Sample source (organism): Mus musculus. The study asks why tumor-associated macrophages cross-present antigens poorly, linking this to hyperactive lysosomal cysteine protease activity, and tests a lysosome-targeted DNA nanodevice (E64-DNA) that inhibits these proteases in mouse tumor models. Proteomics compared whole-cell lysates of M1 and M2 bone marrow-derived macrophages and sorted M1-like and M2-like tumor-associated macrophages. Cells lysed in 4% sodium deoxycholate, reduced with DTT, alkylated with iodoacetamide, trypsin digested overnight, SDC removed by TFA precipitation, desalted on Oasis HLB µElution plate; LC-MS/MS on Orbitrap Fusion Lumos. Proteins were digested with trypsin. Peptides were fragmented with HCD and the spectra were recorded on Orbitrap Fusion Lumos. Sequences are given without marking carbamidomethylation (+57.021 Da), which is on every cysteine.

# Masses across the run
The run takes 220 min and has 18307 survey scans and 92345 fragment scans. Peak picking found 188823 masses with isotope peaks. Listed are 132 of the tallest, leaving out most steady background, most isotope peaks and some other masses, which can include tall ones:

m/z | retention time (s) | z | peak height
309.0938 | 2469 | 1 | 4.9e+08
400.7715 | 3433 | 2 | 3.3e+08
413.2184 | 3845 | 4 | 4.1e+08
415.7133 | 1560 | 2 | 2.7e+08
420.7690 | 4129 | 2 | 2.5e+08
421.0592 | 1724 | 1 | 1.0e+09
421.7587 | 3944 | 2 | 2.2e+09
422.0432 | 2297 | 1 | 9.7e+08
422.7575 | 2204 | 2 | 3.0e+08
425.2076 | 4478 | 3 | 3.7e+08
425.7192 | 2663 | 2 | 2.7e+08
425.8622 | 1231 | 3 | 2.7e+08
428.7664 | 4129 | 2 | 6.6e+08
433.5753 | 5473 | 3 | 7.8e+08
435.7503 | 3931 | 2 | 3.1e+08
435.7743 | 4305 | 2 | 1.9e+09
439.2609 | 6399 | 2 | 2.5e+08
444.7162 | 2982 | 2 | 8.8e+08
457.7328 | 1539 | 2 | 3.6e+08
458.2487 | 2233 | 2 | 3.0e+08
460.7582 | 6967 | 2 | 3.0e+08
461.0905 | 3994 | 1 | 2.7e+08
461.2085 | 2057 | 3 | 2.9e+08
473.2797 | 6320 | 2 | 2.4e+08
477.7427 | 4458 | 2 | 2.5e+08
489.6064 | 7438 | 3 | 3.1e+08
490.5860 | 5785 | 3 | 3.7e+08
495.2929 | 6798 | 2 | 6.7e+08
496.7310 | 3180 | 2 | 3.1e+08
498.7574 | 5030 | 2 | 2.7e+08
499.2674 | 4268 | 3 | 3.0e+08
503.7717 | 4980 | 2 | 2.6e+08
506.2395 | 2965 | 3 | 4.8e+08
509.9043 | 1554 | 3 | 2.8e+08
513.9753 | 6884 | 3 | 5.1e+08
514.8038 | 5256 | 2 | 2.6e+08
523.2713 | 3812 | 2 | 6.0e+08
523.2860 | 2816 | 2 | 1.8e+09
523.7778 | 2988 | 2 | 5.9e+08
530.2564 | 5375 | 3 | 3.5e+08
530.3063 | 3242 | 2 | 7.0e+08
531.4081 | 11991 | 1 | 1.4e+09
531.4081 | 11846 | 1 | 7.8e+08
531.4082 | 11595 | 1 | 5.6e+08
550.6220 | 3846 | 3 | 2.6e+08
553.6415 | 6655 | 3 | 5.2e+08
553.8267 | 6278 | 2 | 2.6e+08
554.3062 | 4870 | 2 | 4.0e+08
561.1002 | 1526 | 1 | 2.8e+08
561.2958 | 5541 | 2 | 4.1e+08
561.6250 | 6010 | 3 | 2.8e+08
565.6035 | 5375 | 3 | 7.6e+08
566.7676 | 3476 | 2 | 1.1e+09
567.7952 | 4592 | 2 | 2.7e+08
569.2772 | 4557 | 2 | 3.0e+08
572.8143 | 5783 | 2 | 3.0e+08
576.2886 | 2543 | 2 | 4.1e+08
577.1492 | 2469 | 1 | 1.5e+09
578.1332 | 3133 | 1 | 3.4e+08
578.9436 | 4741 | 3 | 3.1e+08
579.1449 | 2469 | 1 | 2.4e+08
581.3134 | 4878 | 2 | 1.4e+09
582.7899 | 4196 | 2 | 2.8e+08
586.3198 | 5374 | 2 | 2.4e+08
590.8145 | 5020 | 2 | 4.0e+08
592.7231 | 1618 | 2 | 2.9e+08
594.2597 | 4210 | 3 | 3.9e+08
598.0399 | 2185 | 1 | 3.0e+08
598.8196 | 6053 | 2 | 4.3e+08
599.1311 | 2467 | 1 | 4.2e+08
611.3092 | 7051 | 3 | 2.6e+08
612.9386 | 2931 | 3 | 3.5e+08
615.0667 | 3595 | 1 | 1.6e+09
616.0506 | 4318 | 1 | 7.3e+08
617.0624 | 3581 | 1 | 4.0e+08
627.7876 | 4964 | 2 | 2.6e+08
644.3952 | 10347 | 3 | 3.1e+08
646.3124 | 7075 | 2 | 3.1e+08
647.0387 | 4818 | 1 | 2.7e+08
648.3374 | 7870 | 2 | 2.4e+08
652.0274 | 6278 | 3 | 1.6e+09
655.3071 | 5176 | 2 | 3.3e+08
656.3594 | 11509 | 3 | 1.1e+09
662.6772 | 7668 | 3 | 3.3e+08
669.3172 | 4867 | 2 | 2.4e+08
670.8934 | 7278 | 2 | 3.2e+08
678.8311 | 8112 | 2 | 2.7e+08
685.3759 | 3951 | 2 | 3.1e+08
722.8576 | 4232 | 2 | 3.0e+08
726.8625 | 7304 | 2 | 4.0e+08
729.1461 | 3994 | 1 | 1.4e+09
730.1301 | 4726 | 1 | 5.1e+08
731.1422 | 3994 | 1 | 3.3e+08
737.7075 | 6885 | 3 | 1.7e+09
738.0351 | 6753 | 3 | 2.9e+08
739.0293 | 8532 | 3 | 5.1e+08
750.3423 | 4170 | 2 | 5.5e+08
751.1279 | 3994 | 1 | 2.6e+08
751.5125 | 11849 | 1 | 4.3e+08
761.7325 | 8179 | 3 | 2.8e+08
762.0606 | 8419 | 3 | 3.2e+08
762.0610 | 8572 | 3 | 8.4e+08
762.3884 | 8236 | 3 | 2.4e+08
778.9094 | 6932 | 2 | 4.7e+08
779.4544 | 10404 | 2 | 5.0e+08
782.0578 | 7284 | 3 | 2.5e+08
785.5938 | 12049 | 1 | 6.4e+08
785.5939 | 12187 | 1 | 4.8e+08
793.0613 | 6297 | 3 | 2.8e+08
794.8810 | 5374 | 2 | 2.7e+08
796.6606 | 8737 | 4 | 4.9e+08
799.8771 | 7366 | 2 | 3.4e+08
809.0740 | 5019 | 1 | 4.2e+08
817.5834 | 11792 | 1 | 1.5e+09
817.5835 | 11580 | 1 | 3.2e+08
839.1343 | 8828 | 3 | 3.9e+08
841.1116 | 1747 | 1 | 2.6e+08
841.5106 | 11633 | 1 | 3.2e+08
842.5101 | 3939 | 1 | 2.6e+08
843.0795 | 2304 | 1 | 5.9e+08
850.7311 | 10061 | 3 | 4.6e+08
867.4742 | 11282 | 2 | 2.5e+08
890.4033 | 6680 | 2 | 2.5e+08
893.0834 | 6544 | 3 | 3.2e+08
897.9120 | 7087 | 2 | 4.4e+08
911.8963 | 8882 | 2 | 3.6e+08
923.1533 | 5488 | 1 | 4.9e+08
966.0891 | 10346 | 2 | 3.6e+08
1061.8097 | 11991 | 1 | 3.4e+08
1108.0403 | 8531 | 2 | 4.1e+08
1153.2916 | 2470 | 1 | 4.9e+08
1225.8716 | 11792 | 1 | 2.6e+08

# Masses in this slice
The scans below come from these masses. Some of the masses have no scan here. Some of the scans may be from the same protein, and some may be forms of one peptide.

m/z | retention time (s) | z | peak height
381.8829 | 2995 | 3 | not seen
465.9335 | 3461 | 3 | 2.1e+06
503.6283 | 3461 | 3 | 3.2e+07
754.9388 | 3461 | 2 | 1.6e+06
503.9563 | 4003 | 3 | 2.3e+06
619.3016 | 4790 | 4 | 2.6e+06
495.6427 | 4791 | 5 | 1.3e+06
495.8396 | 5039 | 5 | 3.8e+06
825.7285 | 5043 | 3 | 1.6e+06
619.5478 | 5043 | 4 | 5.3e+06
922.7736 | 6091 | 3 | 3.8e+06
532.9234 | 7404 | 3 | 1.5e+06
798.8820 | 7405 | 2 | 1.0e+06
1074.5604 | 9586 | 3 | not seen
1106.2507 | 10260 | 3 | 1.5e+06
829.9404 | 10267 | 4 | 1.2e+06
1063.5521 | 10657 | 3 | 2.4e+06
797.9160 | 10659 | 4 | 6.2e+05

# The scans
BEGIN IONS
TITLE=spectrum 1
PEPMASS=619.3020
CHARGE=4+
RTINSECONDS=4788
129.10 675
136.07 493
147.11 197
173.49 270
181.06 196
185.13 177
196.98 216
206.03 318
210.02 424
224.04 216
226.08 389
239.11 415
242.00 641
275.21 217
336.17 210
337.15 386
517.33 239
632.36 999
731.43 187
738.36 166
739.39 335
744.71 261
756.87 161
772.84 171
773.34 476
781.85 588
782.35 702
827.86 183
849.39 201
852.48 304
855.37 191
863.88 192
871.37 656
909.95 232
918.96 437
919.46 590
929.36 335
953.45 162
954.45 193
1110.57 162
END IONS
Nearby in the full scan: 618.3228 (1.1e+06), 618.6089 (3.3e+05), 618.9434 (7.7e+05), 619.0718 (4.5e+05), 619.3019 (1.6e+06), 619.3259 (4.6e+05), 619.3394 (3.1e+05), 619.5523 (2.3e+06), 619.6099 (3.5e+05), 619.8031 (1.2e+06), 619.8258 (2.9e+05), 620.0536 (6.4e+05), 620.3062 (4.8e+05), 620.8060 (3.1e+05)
Rank 1: ENGVTHPIDYHTTDYVDEIKK
ID confidence: 0.90
Fragment assignments: y5+ = 632.36; b14-H2O++ 13C = 782.35; y1-H2O+ = 129.10; y15++ 13C = 919.46; b14-H2O++ = 781.85; Y immonium = 136.07; y15++ = 918.96; b2-H2O+ = 226.08; y4+ = 517.33; y15-H2O++ = 909.95; y2+ = 275.21; THP internal = 336.17; y1+ = 147.11; b15-NH3++ = 863.88; y6+ = 731.43; y9+ = 1110.57

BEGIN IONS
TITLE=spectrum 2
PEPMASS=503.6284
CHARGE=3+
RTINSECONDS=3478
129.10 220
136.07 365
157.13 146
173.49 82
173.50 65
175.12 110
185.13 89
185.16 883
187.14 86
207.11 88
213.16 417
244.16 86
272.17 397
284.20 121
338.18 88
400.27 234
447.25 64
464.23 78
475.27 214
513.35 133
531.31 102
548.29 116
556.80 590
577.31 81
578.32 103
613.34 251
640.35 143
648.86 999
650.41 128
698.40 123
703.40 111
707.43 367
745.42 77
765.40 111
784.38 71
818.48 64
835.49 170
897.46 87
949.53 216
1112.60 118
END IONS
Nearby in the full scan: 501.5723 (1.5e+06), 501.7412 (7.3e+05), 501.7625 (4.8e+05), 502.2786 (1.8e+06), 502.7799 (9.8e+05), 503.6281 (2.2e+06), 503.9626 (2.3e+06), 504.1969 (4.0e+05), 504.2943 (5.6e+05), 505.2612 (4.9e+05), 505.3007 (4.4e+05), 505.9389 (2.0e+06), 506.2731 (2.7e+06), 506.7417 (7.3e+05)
Rank 1: LVALYNQGHIKPR
ID confidence: 0.99
Fragment assignments: y11++ = 648.86; a2+ = 185.16; y9++ = 556.80; b2+ = 213.16; y2+ = 272.17; y6+ = 707.43; Y immonium = 136.07; y10++ = 613.34; y3+ = 400.27; y8+ = 949.53; y8++ = 475.27; y7+ = 835.49; AL-CO internal = 157.13; y11-NH3++ = 640.35; y4+ = 513.35; y5+ = 650.41; y12++ = 698.40; b3+ = 284.20; y9+ = 1112.60; y9-NH3++ = 548.29; y1+ = 175.12; AL internal = 185.13

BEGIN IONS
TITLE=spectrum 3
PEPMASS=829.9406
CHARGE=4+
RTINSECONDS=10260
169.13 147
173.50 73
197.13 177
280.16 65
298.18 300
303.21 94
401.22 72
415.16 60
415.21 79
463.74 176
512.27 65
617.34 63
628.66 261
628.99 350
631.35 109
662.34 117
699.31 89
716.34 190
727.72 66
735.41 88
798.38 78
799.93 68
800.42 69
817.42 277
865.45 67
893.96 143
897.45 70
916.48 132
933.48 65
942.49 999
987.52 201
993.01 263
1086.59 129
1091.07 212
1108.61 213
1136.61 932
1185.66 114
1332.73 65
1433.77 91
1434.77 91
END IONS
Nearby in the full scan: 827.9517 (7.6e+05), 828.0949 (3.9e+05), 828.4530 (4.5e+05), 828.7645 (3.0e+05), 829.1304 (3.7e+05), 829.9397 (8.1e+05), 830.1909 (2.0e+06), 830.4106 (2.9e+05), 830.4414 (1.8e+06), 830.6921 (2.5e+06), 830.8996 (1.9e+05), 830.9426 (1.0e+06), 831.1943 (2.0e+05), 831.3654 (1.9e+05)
Rank 1: (-17.03)-QGLYDRLPPLPVTPGMEGAGVVVAVGEGVGDRK
ID confidence: 0.99
Fragment assignments: y20++ = 942.49; b10+ = 1136.61; y20+++ 13C = 628.99; PVT internal = 298.18; y8+ = 817.42; y21++ = 993.01; y20+++ = 628.66; a10+ = 1108.61; y23++ = 1091.07; y10+ = 987.52; b6+ = 716.34; PV internal = 197.13; b8++ = 463.74; PV-CO internal = 169.13; y19++ = 893.96; y9+ = 916.48; y11+ = 1086.59; y21+++ = 662.34; y12+ = 1185.66; y6+ = 631.35; y2+ = 303.21; b13+ 13C = 1434.77; b13+ = 1433.77; b6-NH3+ = 699.31; y16++ = 735.41; b7++ = 415.21; y3-NH3+ = 401.22; y17++ = 799.93; y18++ = 865.45; y23+++ = 727.72; y20-H2O++ = 933.48; PVT-H2O internal = 280.16; b9++ = 512.27; b12+ = 1332.73; b11++ = 617.34; PGME internal = 415.16

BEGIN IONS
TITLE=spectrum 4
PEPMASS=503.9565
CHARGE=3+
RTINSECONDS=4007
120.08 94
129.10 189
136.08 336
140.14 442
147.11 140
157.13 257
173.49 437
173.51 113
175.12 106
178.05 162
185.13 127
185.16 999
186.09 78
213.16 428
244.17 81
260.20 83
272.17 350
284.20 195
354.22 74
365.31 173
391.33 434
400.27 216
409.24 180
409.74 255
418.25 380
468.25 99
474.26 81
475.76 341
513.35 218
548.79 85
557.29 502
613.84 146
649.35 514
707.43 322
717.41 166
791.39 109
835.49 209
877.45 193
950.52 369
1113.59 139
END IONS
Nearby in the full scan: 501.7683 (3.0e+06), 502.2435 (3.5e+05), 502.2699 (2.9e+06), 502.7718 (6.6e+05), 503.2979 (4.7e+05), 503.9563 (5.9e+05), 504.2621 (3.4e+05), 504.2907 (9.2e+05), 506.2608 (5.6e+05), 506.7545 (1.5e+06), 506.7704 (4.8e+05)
Against scan 2, the neutral mass is about 0.98 Da heavier. Recurring here: that scan's b2+, b3+, y1+, y2+, y3+, y4+, y6+ and y7+. Moved by the same mass, divided by the ion's charge: scan 2's y8+ to 950.52, y8++ to 475.76, y9+ to 1113.59, y9++ to 557.29, y10++ to 613.84.
Rank 1: LVALYN(+0.98)QGHIKPR
ID confidence: 0.99
Fragment assignments: a2+ = 185.16; y11++ = 649.35; y9++ = 557.29; b2+ = 213.16; y7++ = 418.25; y8+ = 950.52; y2+ = 272.17; y8++ = 475.76; Y immonium = 136.08; y6+ = 707.43; AL-CO internal = 157.13; y7-NH3++ = 409.74; y4+ = 513.35; y3+ = 400.27; y7+ = 835.49; b3+ = 284.20; y10++ = 613.84; y9+ = 1113.59; AL internal = 185.13; y1+ = 175.12; QG internal = 186.09; y6++ = 354.22

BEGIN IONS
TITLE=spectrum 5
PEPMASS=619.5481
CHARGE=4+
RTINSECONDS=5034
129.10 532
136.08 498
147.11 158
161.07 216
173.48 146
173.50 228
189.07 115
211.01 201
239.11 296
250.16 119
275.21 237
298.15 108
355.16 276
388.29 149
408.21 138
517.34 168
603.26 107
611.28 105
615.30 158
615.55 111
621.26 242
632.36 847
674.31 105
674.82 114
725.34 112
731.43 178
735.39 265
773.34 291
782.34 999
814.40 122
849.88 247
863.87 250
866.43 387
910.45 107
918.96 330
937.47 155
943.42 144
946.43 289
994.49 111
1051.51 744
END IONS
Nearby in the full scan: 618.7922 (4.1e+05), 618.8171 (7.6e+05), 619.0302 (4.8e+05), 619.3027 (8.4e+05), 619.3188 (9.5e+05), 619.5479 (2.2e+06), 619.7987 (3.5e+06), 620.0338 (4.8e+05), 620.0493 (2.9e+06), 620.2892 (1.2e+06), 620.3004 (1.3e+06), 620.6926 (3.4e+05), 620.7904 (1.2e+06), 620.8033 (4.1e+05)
Against scan 1, the neutral mass is about 0.98 Da heavier. Shared peaks include scan 1's y1+, y2+, y4+, y5+, y6+ and y15++.
Rank 1: EN(+0.98)GVTHPIDYHTTDYVDEIKK
ID confidence: 0.85
Fragment assignments: b14-H2O++ = 782.34; y5+ = 632.36; y1-H2O+ = 129.10; Y immonium = 136.08; y15++ = 918.96; TH internal = 239.11; b9-H2O+ = 946.43; b15-H2O++ = 863.87; b6-H2O+ = 621.26; y2+ = 275.21; y6+ = 731.43; y4+ = 517.34; y1+ = 147.11; parent-NH3++++ = 615.30; y3+ = 388.29; y4-H2O++ = 250.16; parent-NH3++++ 13C = 615.55; b12-H2O++ = 674.31

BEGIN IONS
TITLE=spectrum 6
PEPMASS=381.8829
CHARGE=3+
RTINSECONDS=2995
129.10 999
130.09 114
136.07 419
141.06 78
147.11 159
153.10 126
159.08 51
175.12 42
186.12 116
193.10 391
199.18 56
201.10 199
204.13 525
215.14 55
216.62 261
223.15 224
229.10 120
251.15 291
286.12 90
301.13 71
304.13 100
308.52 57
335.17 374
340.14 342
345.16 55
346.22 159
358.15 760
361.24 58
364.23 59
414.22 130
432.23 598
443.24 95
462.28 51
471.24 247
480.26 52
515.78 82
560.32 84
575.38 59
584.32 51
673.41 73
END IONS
Rank 1: GYHLLKPMGK
ID confidence: 0.99
Fragment assignments: y1-H2O+ = 129.10; b3+ = 358.15; y4+ = 432.23; y2+ = 204.13; Y immonium = 136.07; a2+ = 193.10; y3+ = 335.17; b3-H2O+ = 340.14; HL internal = 251.15; y4++ = 216.62; b4+ = 471.24; HL-CO internal = 223.15; PM-CO internal = 201.10; y1+ = 147.11; y4-H2O+ = 414.22; PM internal = 229.10; y2-H2O+ = 186.12; y1-NH3+ = 130.09; a4+ = 443.24; PMG internal = 286.12; y5+ = 560.32; y6+ = 673.41; YH internal = 301.13; HLL internal = 364.23; y8+++ = 308.52; y8++ = 462.28; b5+ = 584.32

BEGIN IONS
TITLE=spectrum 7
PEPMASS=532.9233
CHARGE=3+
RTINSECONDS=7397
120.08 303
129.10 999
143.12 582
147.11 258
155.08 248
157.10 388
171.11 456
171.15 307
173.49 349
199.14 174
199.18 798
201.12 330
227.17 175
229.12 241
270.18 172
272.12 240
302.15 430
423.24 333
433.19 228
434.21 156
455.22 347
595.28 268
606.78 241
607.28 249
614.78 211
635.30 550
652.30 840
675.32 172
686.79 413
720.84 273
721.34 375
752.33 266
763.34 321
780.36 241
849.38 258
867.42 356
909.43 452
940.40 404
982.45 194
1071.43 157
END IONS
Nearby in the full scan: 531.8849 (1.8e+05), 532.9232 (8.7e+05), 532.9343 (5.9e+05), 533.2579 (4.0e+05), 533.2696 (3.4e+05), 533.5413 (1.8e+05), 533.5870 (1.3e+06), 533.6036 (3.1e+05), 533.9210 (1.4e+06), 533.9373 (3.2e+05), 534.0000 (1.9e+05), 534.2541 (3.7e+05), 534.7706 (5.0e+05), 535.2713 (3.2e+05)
Rank 1: GVDIVMDPLGGSDTAK with a sodium ion in place of a proton (+21.982 Da); the site is not settled
ID confidence: 0.90
Fragment assignments: a2+ = 129.10; y7+ = 635.30; b2+ = 157.10; y14++ 13C = 721.34; y2-NH3+ = 201.12; y14++ = 720.84; b7+ = 752.33; y1+ = 147.11; b8+ = 849.38; y12++ 13C = 607.28; y12++ = 606.78; b3+ = 272.12; y10+ = 982.45

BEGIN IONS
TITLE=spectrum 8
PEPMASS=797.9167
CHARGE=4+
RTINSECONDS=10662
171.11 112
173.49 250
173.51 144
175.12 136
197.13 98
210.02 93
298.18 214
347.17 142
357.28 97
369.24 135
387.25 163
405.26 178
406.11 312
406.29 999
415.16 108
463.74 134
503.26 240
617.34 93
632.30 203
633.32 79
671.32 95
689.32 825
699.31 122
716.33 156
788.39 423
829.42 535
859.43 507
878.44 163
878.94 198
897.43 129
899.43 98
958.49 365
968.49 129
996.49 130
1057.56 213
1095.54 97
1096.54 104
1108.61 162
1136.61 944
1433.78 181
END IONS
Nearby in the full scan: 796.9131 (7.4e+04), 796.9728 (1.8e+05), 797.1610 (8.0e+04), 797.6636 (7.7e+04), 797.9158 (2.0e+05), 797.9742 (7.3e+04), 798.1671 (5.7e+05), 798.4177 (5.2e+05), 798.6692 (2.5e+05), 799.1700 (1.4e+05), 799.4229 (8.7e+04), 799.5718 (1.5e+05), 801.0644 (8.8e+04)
Against scan 3, this peptide measures about 128.10 Da lighter. Shared peaks include scan 3's b6+, b8++, b10+, b11++ and b13+. Shifted by that mass: scan 3's y2+ to 175.12 (y1+ here), y6+ to 503.26 (y5+ here), y8+ to 689.32 (y7+ here), y9+ to 788.39 (y8+ here), y10+ to 859.43 (y9+ here).
Rank 1: (-17.03)-QGLYDRLPPLPVTPGMEGAGVVVAVGEGVGDR
ID confidence: 0.90
Fragment assignments: b10+ = 1136.61; y7+ = 689.32; b7+ = 829.42; y9+ = 859.43; y8+ = 788.39; y10+ = 958.49; y5+ = 503.26; PVT internal = 298.18; y11+ = 1057.56; y6+ = 632.30; y19++ 13C = 878.94; b13+ = 1433.78; y19++ = 878.44; a10+ = 1108.61; b6+ = 716.33; y3+ = 347.17; y1+ = 175.12; b8++ = 463.74; b6-NH3+ = 699.31; GL internal = 171.11; PGME internal = 415.16; PV internal = 197.13; y7-H2O+ = 671.32; b11++ = 617.34

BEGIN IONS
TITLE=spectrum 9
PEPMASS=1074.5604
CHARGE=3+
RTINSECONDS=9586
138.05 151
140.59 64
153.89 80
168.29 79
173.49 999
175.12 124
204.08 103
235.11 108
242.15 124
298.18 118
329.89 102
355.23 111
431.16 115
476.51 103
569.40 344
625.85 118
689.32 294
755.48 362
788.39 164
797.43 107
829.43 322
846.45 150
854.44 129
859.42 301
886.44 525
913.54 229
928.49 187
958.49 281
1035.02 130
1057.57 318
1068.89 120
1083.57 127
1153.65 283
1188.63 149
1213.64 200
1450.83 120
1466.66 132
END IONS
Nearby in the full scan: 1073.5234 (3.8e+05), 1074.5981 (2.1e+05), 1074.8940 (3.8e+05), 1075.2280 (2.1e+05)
Relative to scan 8, this peptide measures about 33.02 Da heavier. Shared peaks include that scan's y1+, y7+, y8+, y9+, y10+ and y11+.
Rank 1: QGLYDRLPPLPVTPGM(+15.99)EGAGVVVAVGEGVGDR
ID confidence: 0.90
Fragment assignments: y19++ = 886.44; b7-NH3+ = 829.43; y11+ = 1057.57; y9+ = 859.42; y7+ = 689.32; b10+ = 1153.65; y10+ = 958.49; y13+ = 1213.64; y8+ = 788.39; b7+ = 846.45; y25++ = 1188.63; y22++ = 1035.02; y19-CH4SO++ = 854.44; y1+ = 175.12; parent-NH3+++ = 1068.89; b13+ = 1450.83; b11++ = 625.85; PVT internal = 298.18; PGM(+15.99)E internal = 431.16; GVVV internal = 355.23

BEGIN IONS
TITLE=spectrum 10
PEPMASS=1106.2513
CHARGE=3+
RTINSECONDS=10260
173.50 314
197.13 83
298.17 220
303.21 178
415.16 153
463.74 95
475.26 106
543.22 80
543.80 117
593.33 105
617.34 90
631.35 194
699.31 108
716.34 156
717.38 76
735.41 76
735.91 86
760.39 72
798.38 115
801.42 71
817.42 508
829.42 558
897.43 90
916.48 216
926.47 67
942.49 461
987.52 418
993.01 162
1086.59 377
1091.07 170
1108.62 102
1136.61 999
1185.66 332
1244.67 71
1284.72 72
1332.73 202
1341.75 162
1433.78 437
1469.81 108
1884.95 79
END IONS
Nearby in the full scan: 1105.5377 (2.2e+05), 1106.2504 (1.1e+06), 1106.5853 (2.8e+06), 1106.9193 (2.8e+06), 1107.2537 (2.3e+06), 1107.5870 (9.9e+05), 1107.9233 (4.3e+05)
The same neutral mass as scan 3, at another charge and at about the same time. The peaks in common include scan 3's y9+, y10+, y11+, y12+, y16++, y20++, y21++ and y23++.
Rank 1: (-17.03)-QGLYDRLPPLPVTPGMEGAGVVVAVGEGVGDRK
ID confidence: 0.99
Fragment assignments: b10+ = 1136.61; b7+ = 829.42; y8+ = 817.42; y20++ = 942.49; b13+ = 1433.78; y10+ = 987.52; y11+ = 1086.59; y12+ = 1185.66; PVT internal = 298.17; y9+ = 916.48; b12+ = 1332.73; y6+ = 631.35; y2+ = 303.21; y23++ = 1091.07; y21++ = 993.01; y14+ = 1341.75; b6+ = 716.34; PGME internal = 415.16; y11++ = 543.80; b6-NH3+ = 699.31; y16+ = 1469.81; y4+ = 475.26; y12++ = 593.33; a10+ = 1108.62; b8++ = 463.74; b11++ = 617.34; y16++ 13C = 735.91; PV internal = 197.13; PGMEGA internal = 543.22; y16++ = 735.41; y7+ = 760.39; y13+ = 1284.72; a7+ = 801.42; y26++ = 1244.67; b8+ = 926.47

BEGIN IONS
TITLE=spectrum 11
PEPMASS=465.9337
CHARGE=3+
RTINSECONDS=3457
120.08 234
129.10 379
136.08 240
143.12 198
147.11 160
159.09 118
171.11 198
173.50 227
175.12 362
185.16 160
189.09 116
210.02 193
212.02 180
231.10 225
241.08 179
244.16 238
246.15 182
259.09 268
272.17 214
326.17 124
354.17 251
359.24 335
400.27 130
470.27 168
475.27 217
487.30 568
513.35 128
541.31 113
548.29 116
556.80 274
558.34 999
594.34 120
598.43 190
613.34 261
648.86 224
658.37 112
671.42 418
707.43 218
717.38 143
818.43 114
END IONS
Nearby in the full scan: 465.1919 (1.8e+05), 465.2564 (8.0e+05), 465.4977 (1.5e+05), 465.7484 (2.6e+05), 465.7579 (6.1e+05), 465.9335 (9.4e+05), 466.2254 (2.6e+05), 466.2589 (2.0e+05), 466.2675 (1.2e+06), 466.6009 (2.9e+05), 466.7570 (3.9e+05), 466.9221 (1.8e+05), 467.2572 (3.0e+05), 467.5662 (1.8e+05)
Relative to scan 2, the neutral mass is about 113.08 Da lighter. The two peak together, so the shorter may have broken off the longer in the ion source. Shared peaks include scan 2's y2+, y3+, y4+, y6+, y8++, y9++, y10++ and y11++. Moved by the same mass: scan 2's b3+ to 171.11 (b2+ here).
Rank 1: VALYNQGHIKPR
ID confidence: 0.99
Fragment assignments: y1+ = 175.12; y9++ = 556.80; y10++ = 613.34; Y immonium = 136.08; y11++ = 648.86; y6+ = 707.43; y8++ = 475.27; y2+ = 272.17; a2+ = 143.12; b2+ = 171.11; y3+ = 400.27; y4+ = 513.35; y9-NH3++ = 548.29

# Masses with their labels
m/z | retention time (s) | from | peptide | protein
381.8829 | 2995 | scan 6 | GYHLLKPMGK | Vat1
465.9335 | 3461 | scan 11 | VALYNQGHIKPR | Vat1
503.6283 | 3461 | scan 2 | LVALYNQGHIKPR | Vat1
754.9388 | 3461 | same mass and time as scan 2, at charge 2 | LVALYNQGHIKPR | Vat1
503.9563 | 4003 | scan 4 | LVALYN(+0.98)QGHIKPR | Vat1
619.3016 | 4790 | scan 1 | ENGVTHPIDYHTTDYVDEIKK | Vat1
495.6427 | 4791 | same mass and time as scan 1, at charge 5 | ENGVTHPIDYHTTDYVDEIKK | Vat1
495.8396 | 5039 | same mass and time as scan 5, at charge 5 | EN(+0.98)GVTHPIDYHTTDYVDEIKK | Vat1
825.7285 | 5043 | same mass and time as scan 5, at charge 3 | EN(+0.98)GVTHPIDYHTTDYVDEIKK | Vat1
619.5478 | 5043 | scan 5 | EN(+0.98)GVTHPIDYHTTDYVDEIKK | Vat1
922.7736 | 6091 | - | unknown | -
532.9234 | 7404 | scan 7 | GVDIVMDPLGGSDTAK with a sodium ion in place of a proton (+21.982 Da) (unlocalised) | Vat1
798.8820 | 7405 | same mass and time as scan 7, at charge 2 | GVDIVMDPLGGSDTAK with a sodium ion in place of a proton (+21.982 Da) (unlocalised) | Vat1
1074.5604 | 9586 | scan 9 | QGLYDRLPPLPVTPGM(+15.99)EGAGVVVAVGEGVGDR | Vat1
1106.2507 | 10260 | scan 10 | (-17.03)-QGLYDRLPPLPVTPGMEGAGVVVAVGEGVGDRK | Vat1
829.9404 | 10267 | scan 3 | (-17.03)-QGLYDRLPPLPVTPGMEGAGVVVAVGEGVGDRK | Vat1
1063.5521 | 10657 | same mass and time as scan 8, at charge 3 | (-17.03)-QGLYDRLPPLPVTPGMEGAGVVVAVGEGVGDR | Vat1
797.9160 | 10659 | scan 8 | (-17.03)-QGLYDRLPPLPVTPGMEGAGVVVAVGEGVGDR | Vat1

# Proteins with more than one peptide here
- Scans 1, 2, 3, 4, 5, 6, 7, 8, 9, 10 and 11: 7 peptides of Synaptic vesicle membrane protein VAT-1 homolog (Vat1, Q62465). These scans cover residues 110-142, 244-264, 269-294 and 358-370 of its 406 residues.